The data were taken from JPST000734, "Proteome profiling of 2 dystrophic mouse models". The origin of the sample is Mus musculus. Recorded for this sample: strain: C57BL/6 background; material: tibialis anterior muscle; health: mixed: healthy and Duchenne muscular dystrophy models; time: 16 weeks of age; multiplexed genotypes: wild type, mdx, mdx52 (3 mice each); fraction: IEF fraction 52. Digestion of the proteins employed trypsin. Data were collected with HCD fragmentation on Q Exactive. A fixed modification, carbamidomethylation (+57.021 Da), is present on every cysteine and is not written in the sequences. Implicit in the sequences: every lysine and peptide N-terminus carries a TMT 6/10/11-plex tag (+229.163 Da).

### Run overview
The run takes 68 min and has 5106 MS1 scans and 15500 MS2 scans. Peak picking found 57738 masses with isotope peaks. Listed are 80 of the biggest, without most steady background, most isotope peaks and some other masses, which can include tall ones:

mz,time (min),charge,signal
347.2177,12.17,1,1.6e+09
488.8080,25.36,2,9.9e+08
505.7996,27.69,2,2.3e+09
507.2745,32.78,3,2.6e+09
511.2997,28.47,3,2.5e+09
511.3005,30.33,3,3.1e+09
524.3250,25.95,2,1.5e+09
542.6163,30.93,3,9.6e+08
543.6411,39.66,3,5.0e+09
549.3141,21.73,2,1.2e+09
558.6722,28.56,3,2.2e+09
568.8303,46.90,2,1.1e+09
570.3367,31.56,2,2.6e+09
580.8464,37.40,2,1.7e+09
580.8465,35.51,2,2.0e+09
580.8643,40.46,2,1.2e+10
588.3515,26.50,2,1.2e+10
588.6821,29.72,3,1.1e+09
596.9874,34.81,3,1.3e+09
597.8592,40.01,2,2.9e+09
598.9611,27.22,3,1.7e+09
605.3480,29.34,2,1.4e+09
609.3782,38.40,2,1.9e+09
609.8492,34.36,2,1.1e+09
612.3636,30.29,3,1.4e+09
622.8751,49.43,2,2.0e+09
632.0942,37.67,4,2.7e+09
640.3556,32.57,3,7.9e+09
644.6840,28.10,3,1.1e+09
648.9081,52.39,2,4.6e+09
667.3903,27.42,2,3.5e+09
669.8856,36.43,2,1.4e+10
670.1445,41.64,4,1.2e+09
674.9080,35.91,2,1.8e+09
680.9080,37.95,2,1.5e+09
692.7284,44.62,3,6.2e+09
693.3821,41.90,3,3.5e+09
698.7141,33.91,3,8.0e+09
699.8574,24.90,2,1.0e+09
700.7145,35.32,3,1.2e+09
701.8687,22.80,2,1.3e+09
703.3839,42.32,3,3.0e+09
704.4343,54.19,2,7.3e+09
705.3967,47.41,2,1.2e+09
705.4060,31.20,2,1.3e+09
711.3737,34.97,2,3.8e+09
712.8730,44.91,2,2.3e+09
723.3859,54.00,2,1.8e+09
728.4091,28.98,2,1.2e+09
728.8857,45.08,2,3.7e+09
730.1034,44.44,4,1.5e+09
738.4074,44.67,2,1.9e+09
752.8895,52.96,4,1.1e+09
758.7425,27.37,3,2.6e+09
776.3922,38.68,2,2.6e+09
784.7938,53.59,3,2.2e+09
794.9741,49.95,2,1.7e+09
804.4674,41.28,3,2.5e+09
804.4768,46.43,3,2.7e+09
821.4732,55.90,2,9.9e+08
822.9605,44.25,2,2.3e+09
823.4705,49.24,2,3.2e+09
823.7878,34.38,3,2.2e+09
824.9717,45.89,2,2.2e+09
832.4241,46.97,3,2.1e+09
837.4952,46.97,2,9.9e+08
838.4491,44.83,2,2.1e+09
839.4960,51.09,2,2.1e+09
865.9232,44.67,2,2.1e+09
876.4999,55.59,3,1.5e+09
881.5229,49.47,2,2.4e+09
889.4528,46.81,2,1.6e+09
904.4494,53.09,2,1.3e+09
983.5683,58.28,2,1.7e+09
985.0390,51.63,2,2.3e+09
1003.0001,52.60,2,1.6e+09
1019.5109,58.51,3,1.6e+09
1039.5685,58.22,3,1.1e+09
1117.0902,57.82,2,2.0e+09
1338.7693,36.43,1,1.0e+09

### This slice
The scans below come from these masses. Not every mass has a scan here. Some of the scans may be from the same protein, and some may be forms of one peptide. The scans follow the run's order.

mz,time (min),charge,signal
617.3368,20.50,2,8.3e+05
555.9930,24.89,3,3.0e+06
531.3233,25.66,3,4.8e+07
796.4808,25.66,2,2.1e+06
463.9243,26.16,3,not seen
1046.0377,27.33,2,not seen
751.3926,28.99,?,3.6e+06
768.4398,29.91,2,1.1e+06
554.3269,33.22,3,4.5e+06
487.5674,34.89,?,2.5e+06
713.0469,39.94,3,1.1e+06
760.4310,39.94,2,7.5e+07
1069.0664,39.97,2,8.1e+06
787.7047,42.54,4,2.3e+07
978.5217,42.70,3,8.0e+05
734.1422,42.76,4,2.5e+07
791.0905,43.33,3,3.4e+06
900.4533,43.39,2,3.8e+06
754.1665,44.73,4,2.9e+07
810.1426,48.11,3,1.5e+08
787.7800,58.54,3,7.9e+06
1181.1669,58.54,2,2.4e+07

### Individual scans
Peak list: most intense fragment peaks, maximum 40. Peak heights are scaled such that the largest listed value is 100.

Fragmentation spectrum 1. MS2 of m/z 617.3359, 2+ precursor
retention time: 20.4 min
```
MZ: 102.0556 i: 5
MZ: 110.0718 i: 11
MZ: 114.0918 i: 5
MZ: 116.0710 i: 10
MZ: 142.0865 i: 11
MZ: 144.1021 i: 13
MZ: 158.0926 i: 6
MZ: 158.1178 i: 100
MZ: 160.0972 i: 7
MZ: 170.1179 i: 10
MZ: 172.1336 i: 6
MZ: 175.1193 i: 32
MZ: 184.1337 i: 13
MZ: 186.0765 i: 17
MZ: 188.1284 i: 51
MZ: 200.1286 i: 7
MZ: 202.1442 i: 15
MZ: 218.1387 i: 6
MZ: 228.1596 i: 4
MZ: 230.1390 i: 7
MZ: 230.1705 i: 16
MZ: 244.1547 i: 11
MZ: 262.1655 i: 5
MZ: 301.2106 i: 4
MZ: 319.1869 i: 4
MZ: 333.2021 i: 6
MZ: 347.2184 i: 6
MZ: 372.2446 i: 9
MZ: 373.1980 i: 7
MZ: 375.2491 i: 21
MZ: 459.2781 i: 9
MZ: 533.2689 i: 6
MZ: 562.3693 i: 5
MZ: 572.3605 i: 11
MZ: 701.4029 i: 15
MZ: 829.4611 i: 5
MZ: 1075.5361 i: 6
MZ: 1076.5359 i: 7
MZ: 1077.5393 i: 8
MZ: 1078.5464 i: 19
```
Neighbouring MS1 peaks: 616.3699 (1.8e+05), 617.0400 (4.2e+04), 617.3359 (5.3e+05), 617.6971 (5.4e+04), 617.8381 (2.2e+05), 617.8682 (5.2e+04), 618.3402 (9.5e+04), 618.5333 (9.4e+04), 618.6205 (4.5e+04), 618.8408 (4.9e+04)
Fragment assignments: 102.0556 = Imm-E, 158.0926 = y1-NH3, 175.1193 = y1, 230.1705 = tag ion, 533.2689 = y4, 572.3605 = b3, 701.4029 = b4, 829.4611 = b5
Suggested sequence: TLQEQTER
Certainty: 0.70

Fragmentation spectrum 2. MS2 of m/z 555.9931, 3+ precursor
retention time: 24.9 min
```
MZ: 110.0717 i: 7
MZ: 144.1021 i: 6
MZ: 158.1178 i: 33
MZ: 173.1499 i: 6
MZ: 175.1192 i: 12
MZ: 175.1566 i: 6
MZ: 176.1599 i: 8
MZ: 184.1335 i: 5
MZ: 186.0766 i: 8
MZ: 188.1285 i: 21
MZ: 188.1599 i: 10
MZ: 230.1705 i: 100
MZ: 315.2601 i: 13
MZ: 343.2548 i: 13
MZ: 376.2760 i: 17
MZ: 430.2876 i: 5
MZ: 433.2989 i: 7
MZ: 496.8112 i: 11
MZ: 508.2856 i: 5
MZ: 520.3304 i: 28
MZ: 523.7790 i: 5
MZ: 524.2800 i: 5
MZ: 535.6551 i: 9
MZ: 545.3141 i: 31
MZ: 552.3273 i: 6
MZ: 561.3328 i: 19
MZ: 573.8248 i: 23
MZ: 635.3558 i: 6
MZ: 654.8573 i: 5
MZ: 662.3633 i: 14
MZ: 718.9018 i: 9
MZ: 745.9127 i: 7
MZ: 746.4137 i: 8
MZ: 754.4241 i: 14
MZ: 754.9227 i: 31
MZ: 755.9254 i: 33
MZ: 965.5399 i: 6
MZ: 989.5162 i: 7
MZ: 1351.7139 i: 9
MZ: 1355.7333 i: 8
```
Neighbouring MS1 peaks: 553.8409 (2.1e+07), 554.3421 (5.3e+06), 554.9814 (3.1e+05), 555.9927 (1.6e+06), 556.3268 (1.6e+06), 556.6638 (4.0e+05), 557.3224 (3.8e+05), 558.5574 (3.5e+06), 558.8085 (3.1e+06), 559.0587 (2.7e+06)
Fragment assignments: 230.1705 = tag ion, 315.2601 = a1, 343.2548 = b1, 376.2760 = y1, 430.2876 = b2, 433.2989 = y2, 496.8112 = y5^2, 520.3304 = y3, 545.3141 = b3, 552.3273 = y6-H2O^2, 561.3328 = y6^2, 573.8248 = b6^2, 635.3558 = y4, 662.3633 = y8^2
Suggested sequence: LSDEKDSGK
Certainty: 0.99

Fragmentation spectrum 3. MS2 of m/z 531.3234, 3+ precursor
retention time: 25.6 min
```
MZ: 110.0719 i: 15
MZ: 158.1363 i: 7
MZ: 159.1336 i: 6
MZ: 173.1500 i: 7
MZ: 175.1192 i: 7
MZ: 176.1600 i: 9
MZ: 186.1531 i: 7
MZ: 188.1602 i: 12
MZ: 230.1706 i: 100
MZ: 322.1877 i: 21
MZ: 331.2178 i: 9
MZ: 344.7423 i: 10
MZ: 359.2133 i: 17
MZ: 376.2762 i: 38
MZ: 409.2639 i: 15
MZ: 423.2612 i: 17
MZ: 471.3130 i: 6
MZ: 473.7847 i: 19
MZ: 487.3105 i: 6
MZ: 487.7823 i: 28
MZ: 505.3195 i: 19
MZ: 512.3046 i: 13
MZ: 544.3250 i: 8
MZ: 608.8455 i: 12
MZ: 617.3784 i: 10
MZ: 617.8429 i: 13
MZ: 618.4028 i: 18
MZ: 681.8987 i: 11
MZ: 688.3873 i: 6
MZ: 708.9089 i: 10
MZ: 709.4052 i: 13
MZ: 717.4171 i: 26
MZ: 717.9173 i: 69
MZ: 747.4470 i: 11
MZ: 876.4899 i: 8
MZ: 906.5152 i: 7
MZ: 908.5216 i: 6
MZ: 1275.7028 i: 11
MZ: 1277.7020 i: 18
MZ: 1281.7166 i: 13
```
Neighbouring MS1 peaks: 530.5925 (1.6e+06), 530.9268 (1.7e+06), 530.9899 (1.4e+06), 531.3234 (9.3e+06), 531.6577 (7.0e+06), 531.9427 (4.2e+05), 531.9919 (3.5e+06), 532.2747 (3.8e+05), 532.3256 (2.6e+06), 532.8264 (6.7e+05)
Fragment assignments: 230.1706 = tag ion, 331.2178 = a1, 359.2133 = b1, 376.2762 = y1, 423.2612 = b3^2, 487.3105 = y2-H2O, 487.7823 = b4^2, 505.3195 = y2, 544.3250 = b5^2, 608.8455 = b6^2, 617.3784 = y6^2, 618.4028 = y3, 747.4470 = y4, 876.4899 = y5
Suggested sequence: EKEELEK
Certainty: 0.90
Not ruled out: EKEEIEK, 0.10
I/L variants: identical fragment masses.

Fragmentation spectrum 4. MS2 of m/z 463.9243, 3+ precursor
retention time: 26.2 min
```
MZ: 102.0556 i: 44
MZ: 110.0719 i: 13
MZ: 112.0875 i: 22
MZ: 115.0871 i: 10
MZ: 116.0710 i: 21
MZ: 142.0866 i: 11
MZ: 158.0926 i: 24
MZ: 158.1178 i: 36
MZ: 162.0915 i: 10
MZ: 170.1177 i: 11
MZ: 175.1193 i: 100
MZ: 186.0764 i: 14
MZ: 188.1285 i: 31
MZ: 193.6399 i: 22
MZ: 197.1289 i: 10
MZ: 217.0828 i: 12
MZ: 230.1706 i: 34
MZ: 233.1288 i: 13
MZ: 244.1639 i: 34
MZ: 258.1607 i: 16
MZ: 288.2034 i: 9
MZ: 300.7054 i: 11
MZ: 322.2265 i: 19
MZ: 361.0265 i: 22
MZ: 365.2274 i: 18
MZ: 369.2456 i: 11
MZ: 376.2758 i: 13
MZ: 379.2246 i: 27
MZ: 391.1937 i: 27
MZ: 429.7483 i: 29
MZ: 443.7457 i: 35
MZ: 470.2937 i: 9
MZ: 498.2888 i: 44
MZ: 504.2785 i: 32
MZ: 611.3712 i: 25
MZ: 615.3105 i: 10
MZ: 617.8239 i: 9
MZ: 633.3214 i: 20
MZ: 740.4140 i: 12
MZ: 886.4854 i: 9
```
Fragment assignments: 102.0556 = Imm-E, 112.0875 = Imm-R-NH3, 158.0926 = y1-NH3, 175.1193 = y1, 193.6399 = b1^2, 217.0828 = internal SE, 230.1706 = tag ion, 258.1607 = b2^2, 379.2246 = b4^2, 391.1937 = y3, 443.7457 = b5^2, 498.2888 = b2-NH3, 504.2785 = y4, 611.3712 = b3-NH3, 615.3105 = y5-H2O, 633.3214 = y5, 740.4140 = b4-NH3, 886.4854 = b5
Suggested sequence: RELEELSER
Certainty: 0.50
Not ruled out: RELEEISER, 0.50
I/L variants: identical fragment masses.

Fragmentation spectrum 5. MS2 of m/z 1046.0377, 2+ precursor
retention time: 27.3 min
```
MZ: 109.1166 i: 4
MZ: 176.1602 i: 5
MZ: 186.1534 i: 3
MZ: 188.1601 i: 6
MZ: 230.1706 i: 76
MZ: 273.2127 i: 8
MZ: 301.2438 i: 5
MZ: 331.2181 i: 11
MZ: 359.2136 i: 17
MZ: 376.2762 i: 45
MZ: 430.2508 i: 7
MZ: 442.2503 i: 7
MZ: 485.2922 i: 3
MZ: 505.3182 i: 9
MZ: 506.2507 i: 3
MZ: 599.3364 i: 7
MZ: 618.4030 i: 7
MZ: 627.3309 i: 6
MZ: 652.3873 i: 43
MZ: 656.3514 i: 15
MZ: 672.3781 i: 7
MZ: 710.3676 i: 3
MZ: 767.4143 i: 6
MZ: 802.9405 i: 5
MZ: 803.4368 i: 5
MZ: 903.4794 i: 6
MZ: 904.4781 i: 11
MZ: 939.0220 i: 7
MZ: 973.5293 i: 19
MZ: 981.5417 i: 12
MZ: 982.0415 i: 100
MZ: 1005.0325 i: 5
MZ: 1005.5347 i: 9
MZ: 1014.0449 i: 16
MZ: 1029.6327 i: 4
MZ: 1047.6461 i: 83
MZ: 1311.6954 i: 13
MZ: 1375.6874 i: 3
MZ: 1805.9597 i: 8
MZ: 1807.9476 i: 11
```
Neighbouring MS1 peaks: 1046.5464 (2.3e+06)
Fragment assignments: 230.1706 = tag ion, 331.2181 = a1, 359.2136 = b1, 376.2762 = y1, 442.2503 = b2-CH4SO, 505.3182 = y2, 506.2507 = b2, 627.3309 = b4-CH4SO, 652.3873 = y3, 767.4143 = y4, 1014.0449 = precursor-CH4SO^2, 1375.6874 = b8-CH4SO
Suggested sequence: EM[+15.9949]ANM[+15.9949]KEDFEK
Certainty: 0.99

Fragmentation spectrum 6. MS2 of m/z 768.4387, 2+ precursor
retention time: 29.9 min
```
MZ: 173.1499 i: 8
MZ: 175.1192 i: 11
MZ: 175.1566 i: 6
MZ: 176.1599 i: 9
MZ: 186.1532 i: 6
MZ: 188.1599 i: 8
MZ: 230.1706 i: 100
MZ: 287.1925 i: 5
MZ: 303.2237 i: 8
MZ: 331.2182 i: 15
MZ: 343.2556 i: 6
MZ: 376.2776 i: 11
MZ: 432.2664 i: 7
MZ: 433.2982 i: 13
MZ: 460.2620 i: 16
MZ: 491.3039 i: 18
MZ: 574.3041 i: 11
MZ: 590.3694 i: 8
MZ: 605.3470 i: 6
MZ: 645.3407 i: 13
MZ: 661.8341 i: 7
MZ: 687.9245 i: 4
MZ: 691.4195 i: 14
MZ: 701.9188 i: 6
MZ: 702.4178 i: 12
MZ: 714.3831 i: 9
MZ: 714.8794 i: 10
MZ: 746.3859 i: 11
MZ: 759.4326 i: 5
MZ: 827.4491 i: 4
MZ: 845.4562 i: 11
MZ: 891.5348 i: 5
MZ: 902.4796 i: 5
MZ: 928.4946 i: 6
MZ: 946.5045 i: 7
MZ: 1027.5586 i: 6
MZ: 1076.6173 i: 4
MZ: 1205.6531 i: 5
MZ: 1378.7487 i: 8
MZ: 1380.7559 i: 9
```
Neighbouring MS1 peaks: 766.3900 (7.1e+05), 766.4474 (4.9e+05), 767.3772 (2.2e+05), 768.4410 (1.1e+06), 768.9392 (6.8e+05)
Fragment assignments: 230.1706 = tag ion, 303.2237 = a1, 331.2182 = b1, 432.2664 = a2, 460.2620 = b2, 491.3039 = y2, 574.3041 = b4, 590.3694 = y3, 645.3407 = b5, 691.4195 = y4, 701.9188 = b10^2, 746.3859 = b6, 759.4326 = precursor-H2O^2, 827.4491 = b7-H2O, 845.4562 = b7, 891.5348 = y6, 928.4946 = b8-H2O, 946.5045 = b8, 1027.5586 = b9-H2O, 1076.6173 = y9, 1205.6531 = y10
Suggested sequence: TEGGATVTVKD
Certainty: 0.99

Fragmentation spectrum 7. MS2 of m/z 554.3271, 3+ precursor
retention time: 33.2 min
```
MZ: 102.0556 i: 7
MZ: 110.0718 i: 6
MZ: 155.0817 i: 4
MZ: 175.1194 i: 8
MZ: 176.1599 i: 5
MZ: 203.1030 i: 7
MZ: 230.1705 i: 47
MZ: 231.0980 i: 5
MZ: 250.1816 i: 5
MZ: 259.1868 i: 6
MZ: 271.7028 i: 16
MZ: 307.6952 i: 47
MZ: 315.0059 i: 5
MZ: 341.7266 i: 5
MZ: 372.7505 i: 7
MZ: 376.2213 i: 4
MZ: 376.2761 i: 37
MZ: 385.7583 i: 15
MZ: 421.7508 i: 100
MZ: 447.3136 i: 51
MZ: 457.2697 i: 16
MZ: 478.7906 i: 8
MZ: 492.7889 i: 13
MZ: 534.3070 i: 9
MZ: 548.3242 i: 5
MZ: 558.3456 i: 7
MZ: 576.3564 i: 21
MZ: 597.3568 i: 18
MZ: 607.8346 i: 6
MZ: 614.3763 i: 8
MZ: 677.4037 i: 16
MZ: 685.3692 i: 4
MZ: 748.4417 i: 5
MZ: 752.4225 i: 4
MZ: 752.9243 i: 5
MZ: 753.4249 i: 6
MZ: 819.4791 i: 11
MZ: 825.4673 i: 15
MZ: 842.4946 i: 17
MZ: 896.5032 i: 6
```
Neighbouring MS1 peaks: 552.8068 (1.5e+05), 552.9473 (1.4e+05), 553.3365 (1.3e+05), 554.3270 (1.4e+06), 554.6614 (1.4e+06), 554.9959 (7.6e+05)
Fragment assignments: 102.0556 = Imm-E, 203.1030 = internal TE-CO, 230.1705 = tag ion, 231.0980 = internal TE, 250.1816 = b2^2, 307.6952 = b3^2, 376.2761 = y1, 421.7508 = b5^2, 447.3136 = y2, 457.2697 = b6^2, 492.7889 = b7^2, 534.3070 = b8-H2O^2, 548.3242 = precursor-H2O^3, 558.3456 = y3-H2O, 576.3564 = y3, 597.3568 = b3-NH3, 607.8346 = b9^2, 677.4037 = y4, 748.4417 = y5, 819.4791 = y6, 825.4673 = b5-NH3, 842.4946 = b5, 896.5032 = b6-NH3
Suggested sequence: IRDIDAATEAK
Certainty: 0.99

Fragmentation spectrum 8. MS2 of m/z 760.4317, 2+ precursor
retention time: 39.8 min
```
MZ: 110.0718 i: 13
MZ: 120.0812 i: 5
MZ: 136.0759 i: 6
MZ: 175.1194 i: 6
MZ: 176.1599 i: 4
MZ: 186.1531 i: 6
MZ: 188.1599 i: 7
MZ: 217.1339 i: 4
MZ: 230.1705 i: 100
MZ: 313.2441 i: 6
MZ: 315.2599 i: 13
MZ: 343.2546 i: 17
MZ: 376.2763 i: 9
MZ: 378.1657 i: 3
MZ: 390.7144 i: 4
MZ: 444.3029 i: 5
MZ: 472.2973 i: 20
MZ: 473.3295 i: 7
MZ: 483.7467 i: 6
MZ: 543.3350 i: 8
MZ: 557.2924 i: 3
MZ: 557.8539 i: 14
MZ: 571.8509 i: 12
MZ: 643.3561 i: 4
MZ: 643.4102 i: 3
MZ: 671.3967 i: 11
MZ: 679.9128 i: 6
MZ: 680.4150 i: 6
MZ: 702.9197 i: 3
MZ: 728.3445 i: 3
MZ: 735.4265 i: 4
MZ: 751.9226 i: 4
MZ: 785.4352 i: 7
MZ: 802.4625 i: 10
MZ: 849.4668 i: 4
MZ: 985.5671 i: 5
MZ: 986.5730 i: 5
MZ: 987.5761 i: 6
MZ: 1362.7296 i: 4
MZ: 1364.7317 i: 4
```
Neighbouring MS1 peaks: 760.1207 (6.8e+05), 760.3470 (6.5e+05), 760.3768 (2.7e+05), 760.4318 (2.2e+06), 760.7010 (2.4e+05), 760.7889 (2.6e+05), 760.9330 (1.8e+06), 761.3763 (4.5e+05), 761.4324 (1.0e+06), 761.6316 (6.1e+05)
Fragment assignments: 120.0812 = Imm-F, 230.1705 = tag ion, 315.2599 = a1, 343.2546 = b1, 378.1657 = y3, 444.3029 = a2, 472.2973 = b2, 543.3350 = b3, 571.8509 = b6^2, 671.3967 = b4, 735.4265 = y4, 751.9226 = precursor-NH3^2, 785.4352 = b5, 849.4668 = y5
Suggested sequence: IEAQNKPFD
Certainty: 0.99

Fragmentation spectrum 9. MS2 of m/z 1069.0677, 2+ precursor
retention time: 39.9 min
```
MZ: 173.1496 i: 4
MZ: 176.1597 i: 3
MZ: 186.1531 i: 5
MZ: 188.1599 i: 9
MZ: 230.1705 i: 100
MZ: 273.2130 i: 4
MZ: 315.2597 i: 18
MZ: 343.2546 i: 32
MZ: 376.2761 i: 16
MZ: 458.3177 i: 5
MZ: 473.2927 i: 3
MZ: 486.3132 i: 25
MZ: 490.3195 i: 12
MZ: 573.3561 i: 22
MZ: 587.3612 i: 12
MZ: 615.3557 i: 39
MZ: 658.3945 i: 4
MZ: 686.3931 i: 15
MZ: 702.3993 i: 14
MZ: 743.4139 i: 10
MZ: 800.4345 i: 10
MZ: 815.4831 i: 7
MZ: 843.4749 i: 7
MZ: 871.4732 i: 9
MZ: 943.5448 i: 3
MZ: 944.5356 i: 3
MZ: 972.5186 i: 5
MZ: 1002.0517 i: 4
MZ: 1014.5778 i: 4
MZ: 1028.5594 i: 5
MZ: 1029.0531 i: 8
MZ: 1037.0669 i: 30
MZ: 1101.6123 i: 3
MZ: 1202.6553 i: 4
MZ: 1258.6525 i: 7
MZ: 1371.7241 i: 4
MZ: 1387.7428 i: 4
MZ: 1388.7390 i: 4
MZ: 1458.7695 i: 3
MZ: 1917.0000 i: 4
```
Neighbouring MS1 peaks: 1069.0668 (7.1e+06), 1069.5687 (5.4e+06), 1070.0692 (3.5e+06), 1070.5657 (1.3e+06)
Fragment assignments: 230.1705 = tag ion, 315.2597 = a1, 343.2546 = b1, 376.2761 = y1, 458.3177 = a2, 473.2927 = y2-NH3, 486.3132 = b2, 490.3195 = y2, 573.3561 = y3-CH4SO, 587.3612 = a3, 615.3557 = b3, 658.3945 = a4, 686.3931 = b4, 702.3993 = y4-CH4SO, 743.4139 = b5, 800.4345 = b6, 815.4831 = y5-CH4SO, 843.4749 = a7, 871.4732 = b7, 943.5448 = y6-CH4SO, 972.5186 = b8, 1014.5778 = y7-CH4SO, 1037.0669 = precursor-CH4SO^2, 1101.6123 = y8-CH4SO, 1202.6553 = y9-CH4SO, 1258.6525 = b11, 1371.7241 = b12, 1387.7428 = y12-CH4SO, 1388.7390 = y12-CH4SO M+1, 1458.7695 = y13-CH4SO
Suggested sequence: LE[+14.0157]EAGGATSAQIEM[+15.9949]NK
Certainty: 0.90

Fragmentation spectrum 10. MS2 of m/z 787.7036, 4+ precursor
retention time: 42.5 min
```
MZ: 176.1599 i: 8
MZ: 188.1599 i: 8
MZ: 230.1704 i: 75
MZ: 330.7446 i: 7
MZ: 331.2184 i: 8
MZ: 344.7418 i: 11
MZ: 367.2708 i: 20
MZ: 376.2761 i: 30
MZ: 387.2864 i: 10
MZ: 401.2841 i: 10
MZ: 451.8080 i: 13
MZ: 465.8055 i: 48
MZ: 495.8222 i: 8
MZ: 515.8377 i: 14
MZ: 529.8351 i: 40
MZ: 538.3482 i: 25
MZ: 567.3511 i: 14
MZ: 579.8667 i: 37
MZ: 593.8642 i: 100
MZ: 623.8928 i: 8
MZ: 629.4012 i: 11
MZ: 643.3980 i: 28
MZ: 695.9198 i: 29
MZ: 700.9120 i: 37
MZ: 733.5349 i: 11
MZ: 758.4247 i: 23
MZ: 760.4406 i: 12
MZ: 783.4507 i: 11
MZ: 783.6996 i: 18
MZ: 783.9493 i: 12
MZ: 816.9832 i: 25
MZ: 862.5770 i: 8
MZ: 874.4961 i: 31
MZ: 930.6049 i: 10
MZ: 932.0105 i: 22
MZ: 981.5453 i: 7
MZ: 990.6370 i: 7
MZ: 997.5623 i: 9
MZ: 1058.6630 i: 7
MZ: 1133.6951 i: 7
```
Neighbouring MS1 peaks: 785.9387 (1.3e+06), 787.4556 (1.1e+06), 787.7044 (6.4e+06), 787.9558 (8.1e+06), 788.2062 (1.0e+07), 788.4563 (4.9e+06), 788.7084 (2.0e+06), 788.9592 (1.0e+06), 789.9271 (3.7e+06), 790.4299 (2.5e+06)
Fragment assignments: 230.1704 = tag ion, 331.2184 = b1, 344.7418 = b2^2, 367.2708 = y2^2, 376.2761 = y1, 401.2841 = b3^2, 465.8055 = b4^2, 495.8222 = y4^2, 529.8351 = b5^2, 567.3511 = y5^2, 593.8642 = b6^2, 623.8928 = y6^2, 643.3980 = b7^2, 695.9198 = y8^2, 700.9120 = b8^2, 733.5349 = y2, 758.4247 = b9^2, 760.4406 = y9^2, 783.4507 = precursor-NH3^4, 783.6996 = precursor-NH3^4 M+1, 783.9493 = precursor-NH3^4 M+2, 816.9832 = y10^2, 862.5770 = y3, 874.4961 = y11^2, 930.6049 = b4, 932.0105 = y12^2, 981.5453 = y13^2, 990.6370 = y4, 1058.6630 = b5, 1133.6951 = y5
Suggested sequence: TKLEQQVDDLEGSLE[+14.0157]QEKK
Certainty: 0.90

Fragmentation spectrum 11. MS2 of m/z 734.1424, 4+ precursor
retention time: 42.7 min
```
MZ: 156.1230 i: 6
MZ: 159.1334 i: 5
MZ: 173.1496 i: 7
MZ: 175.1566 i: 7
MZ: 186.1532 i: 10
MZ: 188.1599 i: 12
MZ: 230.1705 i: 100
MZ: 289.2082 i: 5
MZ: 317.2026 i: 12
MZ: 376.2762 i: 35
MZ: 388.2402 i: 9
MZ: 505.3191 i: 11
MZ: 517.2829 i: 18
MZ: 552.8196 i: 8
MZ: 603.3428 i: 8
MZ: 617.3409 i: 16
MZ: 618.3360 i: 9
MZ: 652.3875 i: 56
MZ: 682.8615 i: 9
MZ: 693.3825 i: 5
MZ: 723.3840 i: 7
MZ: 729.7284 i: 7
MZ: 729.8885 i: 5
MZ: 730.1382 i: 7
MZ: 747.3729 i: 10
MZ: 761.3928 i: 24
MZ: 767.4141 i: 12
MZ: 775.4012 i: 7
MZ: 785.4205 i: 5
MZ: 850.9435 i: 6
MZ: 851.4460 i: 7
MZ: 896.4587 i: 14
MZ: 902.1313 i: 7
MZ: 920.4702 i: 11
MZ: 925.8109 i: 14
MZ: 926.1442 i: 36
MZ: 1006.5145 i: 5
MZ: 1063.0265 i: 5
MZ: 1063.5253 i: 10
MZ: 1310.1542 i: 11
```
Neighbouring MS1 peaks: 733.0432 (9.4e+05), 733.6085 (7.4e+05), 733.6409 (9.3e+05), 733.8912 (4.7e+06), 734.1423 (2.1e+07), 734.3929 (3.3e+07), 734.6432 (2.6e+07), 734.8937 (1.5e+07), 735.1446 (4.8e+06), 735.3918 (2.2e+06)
Relative to scan 5, the neutral mass is about 842.48 Da heavier. Shared peaks include that scan's y1, y2, y3 and y4.
Fragment assignments: 230.1705 = tag ion, 289.2082 = a1, 317.2026 = b1, 376.2762 = y1, 388.2402 = b2, 505.3191 = y2, 517.2829 = b3, 552.8196 = b6^2, 617.3409 = b7^2, 618.3360 = b4, 652.3875 = y3, 682.8615 = b8^2, 729.7284 = y12^3, 729.8885 = precursor-NH3^4, 730.1382 = precursor-NH3^4 M+1, 747.3729 = b5, 761.3928 = b14^3, 767.4141 = y4, 775.4012 = b10^2, 785.4205 = y9^2, 850.9435 = y10^2, 851.4460 = y10^2 M+1, 896.4587 = y5
Suggested sequence: SAETEKEMANMKEDFEK
Certainty: 0.99

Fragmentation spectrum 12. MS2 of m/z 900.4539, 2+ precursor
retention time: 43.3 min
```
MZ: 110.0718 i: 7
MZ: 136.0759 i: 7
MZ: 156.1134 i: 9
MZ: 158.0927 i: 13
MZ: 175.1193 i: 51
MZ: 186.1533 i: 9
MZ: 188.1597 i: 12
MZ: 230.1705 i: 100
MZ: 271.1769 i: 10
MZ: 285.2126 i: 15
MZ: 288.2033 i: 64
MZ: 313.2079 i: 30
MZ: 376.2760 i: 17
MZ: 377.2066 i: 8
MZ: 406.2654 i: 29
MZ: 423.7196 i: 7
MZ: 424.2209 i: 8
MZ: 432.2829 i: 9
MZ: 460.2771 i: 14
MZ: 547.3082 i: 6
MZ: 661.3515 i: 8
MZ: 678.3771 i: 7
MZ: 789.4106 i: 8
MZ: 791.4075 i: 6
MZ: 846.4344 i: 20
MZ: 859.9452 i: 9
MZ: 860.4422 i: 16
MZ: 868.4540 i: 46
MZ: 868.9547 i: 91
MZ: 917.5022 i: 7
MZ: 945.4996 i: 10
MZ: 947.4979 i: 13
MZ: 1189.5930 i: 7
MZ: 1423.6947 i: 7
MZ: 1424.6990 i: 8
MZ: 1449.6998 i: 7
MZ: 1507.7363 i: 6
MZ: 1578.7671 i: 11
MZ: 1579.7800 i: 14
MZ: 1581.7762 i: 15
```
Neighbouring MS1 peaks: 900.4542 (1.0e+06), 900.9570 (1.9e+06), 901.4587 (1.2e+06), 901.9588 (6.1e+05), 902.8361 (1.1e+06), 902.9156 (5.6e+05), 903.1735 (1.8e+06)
Fragment assignments: 158.0927 = y1-NH3, 175.1193 = y1, 230.1705 = tag ion, 271.1769 = y2-NH3, 288.2033 = y2, 377.2066 = b1, 460.2771 = b2-CH4SO, 547.3082 = b3-CH4SO, 661.3515 = b4-CH4SO, 789.4106 = b5-CH4SO, 791.4075 = y6, 846.4344 = b6-CH4SO, 868.4540 = precursor-CH4SO^2, 868.9547 = precursor-CH4SO^2 M+1, 945.4996 = b7-CH4SO, 947.4979 = y8, 1189.5930 = y10, 1423.6947 = y12, 1424.6990 = y12 M+1
Suggested sequence: M[+15.9949]FSNQGVCTLEIR
Certainty: 0.99

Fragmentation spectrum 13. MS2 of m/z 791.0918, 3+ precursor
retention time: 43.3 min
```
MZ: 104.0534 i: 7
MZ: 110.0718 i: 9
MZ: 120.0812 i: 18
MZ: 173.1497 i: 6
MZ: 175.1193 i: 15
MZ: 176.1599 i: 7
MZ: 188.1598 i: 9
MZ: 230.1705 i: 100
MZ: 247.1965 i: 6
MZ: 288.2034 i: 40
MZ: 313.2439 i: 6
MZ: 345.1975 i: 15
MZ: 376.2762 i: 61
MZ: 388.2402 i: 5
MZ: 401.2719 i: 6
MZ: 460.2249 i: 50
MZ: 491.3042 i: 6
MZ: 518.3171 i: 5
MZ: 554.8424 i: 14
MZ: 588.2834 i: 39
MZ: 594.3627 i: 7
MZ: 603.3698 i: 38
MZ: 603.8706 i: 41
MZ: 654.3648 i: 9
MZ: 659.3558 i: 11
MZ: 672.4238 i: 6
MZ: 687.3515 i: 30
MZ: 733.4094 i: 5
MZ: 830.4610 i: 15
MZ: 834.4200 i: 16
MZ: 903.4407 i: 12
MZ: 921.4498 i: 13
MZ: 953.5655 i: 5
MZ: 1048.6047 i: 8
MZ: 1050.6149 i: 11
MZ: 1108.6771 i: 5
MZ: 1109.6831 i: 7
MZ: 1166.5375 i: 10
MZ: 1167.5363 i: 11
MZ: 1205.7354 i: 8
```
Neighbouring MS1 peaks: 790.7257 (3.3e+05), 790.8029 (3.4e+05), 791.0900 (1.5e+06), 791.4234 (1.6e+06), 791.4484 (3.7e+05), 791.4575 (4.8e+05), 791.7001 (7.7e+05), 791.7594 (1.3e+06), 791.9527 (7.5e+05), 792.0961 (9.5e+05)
Fragment assignments: 104.0534 = Imm-M, 120.0812 = Imm-F, 230.1705 = tag ion, 345.1975 = b1, 376.2762 = y1, 460.2249 = b2, 491.3042 = y2, 554.8424 = y5^2, 588.2834 = b3, 594.3627 = y6-H2O^2, 603.3698 = y6^2, 603.8706 = y6^2 M+1, 654.3648 = y3, 659.3558 = a4, 687.3515 = b4, 733.4094 = internal PKYD, 830.4610 = internal PPKYD, 834.4200 = b5, 903.4407 = b6-H2O, 921.4498 = b6, 1108.6771 = y5, 1109.6831 = y5 M+1, 1166.5375 = b8, 1167.5363 = b8 M+1, 1205.7354 = y6
Suggested sequence: DDQVFSMNPPKYDK
Certainty: 0.99

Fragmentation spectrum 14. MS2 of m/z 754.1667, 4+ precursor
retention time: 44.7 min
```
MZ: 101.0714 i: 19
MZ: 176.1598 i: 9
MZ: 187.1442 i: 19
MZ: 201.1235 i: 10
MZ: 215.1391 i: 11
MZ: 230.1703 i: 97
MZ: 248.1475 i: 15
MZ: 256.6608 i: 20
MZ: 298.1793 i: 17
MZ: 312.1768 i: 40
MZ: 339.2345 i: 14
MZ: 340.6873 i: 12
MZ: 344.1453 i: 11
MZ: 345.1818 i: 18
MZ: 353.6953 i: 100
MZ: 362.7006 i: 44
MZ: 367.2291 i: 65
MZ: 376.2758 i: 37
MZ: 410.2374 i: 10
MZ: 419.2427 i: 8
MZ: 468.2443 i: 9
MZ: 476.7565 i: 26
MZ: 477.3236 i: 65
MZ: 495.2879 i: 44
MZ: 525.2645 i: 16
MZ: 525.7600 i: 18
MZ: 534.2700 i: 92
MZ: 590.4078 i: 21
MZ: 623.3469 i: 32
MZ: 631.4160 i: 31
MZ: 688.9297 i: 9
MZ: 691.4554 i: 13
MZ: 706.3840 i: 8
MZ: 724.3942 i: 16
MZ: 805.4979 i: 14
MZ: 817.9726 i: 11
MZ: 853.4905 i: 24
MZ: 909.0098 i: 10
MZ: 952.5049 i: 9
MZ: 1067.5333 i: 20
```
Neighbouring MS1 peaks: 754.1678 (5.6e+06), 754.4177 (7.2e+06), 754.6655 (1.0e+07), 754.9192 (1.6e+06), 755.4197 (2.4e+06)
Fragment assignments: 101.0714 = Imm-Q, 187.1442 = internal TL-CO, 215.1391 = internal TL, 230.1703 = tag ion, 248.1475 = b2^2, 312.1768 = b3^2, 339.2345 = a1, 344.1453 = internal LDD, 353.6953 = b4-H2O^2, 362.7006 = b4^2, 367.2291 = b1, 376.2758 = y1, 410.2374 = b5-H2O^2, 419.2427 = b5^2, 468.2443 = b6-NH3^2, 476.7565 = b6^2, 477.3236 = y2, 495.2879 = b2, 525.2645 = b7-H2O^2, 525.7600 = b7-NH3^2, 534.2700 = b7^2, 590.4078 = y3, 623.3469 = b3, 631.4160 = y7^2, 688.9297 = y8^2, 691.4554 = y4, 706.3840 = b4-H2O, 724.3942 = b4, 805.4979 = y5, 817.9726 = y10^2, 853.4905 = y11^2, 909.0098 = y12-NH3^2, 952.5049 = b6, 1067.5333 = b7
Suggested sequence: HQQTLDDLQAEEDKVNTLTK
Certainty: 0.99

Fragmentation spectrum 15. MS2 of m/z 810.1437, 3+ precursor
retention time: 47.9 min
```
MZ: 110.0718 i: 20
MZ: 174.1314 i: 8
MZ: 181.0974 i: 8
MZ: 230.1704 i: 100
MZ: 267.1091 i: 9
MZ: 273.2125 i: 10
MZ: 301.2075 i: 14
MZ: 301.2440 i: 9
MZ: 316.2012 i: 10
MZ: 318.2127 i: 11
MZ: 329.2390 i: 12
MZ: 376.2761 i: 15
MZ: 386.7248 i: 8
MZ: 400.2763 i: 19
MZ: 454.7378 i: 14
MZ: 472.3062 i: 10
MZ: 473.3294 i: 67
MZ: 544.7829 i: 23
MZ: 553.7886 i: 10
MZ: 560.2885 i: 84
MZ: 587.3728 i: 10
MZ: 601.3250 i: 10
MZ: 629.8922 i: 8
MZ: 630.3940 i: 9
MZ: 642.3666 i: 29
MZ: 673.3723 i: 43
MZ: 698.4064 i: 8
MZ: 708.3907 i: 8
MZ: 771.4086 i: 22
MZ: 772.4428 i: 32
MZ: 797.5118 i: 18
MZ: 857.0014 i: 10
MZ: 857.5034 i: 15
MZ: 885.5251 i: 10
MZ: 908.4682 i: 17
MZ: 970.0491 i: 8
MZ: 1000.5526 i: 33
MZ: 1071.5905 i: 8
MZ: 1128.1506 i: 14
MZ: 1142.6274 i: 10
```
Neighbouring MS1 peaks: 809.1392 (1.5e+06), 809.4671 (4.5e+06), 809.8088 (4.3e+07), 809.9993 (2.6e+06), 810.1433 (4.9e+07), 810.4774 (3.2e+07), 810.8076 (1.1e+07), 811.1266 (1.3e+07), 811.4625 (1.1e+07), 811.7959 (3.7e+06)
Fragment assignments: 386.7248 = y5^2, 642.3666 = b7-H2O^2, 772.4428 = y5, 885.5251 = y6
Suggested sequence: QKLDETQELLQAS[-18.0106]QK
Certainty: 0.35

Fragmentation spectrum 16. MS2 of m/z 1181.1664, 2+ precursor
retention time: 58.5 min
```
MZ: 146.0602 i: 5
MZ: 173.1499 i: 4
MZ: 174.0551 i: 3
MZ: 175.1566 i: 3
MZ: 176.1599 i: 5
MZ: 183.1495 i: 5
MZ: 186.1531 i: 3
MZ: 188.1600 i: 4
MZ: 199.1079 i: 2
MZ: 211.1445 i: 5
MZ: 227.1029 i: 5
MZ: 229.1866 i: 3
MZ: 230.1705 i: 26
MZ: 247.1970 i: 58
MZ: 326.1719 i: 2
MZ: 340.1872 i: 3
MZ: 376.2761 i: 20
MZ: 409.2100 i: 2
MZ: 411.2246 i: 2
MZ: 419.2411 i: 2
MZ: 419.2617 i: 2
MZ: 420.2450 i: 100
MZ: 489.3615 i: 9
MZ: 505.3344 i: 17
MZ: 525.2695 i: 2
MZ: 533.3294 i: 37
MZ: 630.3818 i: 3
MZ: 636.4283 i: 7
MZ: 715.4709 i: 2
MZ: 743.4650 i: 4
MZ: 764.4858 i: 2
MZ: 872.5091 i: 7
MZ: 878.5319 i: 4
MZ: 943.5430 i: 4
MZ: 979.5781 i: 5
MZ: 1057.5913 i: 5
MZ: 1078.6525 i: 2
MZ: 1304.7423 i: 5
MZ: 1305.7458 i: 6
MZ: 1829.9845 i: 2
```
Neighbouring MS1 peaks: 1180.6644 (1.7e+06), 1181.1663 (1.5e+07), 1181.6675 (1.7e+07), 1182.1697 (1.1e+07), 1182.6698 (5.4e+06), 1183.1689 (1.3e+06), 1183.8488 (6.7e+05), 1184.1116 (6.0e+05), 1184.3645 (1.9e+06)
Fragment assignments: 183.1495 = internal LP-CO, 199.1079 = internal PE-CO, 211.1445 = internal LP, 227.1029 = internal PE, 230.1705 = tag ion, 326.1719 = internal PEV, 340.1872 = internal PLE, 376.2761 = y1, 411.2246 = internal PLEA, 420.2450 = b1, 489.3615 = y2, 505.3344 = a2, 525.2695 = internal PLEAN, 533.3294 = b2, 630.3818 = b3, 636.4283 = y3, 715.4709 = a4, 743.4650 = b4, 764.4858 = y4, 872.5091 = b5, 878.5319 = y5, 943.5430 = b6, 979.5781 = y6, 1057.5913 = b7, 1078.6525 = y7, 1304.7423 = y9, 1305.7458 = y9 M+1
Suggested sequence: W[+3.9949]LPLEANPEVTNQFLK
Certainty: 0.90

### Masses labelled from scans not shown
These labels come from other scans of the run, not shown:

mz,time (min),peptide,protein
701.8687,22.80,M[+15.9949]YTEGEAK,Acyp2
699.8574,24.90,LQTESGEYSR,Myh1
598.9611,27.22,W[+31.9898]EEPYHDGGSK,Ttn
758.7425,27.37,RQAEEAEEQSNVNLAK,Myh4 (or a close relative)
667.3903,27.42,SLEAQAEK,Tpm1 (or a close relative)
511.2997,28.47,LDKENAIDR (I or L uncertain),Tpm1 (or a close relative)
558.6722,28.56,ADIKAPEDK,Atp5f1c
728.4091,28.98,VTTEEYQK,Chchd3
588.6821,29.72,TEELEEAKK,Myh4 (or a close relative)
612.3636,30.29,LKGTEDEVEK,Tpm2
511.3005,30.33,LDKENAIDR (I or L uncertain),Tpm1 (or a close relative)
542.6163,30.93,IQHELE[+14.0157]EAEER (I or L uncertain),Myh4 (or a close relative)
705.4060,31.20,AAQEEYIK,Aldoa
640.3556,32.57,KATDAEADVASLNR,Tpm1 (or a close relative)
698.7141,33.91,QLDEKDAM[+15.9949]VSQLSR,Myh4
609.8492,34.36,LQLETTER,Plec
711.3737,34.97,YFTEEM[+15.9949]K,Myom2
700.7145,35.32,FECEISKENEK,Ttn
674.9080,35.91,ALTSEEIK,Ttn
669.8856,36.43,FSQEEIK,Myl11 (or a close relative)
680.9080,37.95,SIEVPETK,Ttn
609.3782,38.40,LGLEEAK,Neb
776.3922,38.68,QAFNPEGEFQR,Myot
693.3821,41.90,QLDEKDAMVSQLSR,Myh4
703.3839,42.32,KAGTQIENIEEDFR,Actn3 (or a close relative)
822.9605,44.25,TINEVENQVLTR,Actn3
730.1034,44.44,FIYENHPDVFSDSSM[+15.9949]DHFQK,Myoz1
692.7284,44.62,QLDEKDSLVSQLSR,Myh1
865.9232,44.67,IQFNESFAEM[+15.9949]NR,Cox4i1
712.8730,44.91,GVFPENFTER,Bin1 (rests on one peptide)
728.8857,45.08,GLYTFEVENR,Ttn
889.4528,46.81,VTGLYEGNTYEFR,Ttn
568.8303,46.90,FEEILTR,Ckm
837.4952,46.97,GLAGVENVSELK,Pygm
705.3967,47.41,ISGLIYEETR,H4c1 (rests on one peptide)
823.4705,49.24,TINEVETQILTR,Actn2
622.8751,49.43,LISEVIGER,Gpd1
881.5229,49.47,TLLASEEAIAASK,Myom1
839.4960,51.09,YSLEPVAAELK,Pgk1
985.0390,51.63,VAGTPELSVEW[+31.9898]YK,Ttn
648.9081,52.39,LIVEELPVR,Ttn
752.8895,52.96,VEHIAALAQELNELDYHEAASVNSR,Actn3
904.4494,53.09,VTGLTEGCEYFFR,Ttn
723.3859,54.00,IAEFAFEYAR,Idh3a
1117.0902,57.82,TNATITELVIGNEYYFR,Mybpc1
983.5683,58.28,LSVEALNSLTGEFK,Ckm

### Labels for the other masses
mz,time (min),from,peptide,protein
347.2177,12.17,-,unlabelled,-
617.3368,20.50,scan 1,TLQEQTER (uncertain),"a variant or close relative of Myh4, if the peptide is right"
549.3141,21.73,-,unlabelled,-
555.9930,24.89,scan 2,LSDEKDSGK,Eif5b
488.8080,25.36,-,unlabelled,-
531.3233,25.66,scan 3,EKEELEK,Eif5b (or a close relative)
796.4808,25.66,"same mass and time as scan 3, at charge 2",EKEELEK,Eif5b (or a close relative)
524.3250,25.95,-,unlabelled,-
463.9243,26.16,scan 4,RELEELSER (I or L uncertain),Myh4 (or a close relative)
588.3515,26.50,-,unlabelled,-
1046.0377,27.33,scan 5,EM[+15.9949]ANM[+15.9949]KEDFEK,Myh4
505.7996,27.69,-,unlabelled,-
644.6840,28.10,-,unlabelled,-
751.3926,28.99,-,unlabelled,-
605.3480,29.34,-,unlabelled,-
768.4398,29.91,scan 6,TEGGATVTVKD,Myh4
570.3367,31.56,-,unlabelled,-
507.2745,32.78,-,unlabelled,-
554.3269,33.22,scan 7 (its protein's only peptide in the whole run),IRDIDAATEAK,Osbpl9 (rests on one peptide)
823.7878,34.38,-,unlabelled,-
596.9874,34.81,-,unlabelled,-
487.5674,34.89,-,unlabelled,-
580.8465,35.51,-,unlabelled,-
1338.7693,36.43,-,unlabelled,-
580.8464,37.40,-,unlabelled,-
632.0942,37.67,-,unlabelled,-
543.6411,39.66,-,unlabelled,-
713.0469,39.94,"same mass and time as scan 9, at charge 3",LE[+14.0157]EAGGATSAQIEM[+15.9949]NK,Myh4 (or a close relative)
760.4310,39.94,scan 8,IEAQNKPFD,Myh4 (or a close relative)
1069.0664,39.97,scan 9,LE[+14.0157]EAGGATSAQIEM[+15.9949]NK,Myh4 (or a close relative)
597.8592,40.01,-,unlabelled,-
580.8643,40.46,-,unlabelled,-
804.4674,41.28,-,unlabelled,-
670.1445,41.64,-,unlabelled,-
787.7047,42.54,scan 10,TKLEQQVDDLEGSLE[+14.0157]QEKK,Myh4 (or a close relative)
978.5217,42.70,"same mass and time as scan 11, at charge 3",SAETEKEMANMKEDFEK,Myh4
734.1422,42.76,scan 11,SAETEKEMANMKEDFEK,Myh4
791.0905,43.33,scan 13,DDQVFSMNPPKYDK,Myh4
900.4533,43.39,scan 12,M[+15.9949]FSNQGVCTLEIR,Mybpc1
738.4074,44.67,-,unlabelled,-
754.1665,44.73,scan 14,HQQTLDDLQAEEDKVNTLTK,Myh4 (or a close relative)
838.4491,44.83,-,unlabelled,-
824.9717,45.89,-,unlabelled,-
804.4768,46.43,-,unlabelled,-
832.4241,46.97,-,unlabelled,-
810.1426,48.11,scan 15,QKLDETQELLQAS[-18.0106]QK (only a guess),"a variant or close relative of Myh4, if the peptide is right"
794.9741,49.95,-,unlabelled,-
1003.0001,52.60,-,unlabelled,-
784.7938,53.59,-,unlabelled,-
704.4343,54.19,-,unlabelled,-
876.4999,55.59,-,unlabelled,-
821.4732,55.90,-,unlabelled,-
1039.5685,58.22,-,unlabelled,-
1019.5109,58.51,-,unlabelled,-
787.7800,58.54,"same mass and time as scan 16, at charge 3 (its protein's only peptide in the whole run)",W[+3.9949]LPLEANPEVTNQFLK,Uchl3 (or a close relative) (rests on one peptide)
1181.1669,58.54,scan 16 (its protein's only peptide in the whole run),W[+3.9949]LPLEANPEVTNQFLK,Uchl3 (or a close relative) (rests on one peptide)

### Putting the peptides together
- Scans 2 and 3: 2 peptides of Eukaryotic translation initiation factor 5B (Eif5b, Q05D44). These scans cover residues 256-262 and 565-573 of its 1216 residues. 1 of the peptides could also come from a close relative.
- Scans 4, 5, 6, 8, 9, 10, 11, 13 and 14: 9 peptides of Myosin-4 (Myh4, Q5SX39). These scans cover residues 25-33, 64-87, 846-862, 1007-1026, 1029-1047 and 1145-1169 of its 1939 residues. 5 of the peptides could also come from a close relative. Scans 1 and 15 may belong here too.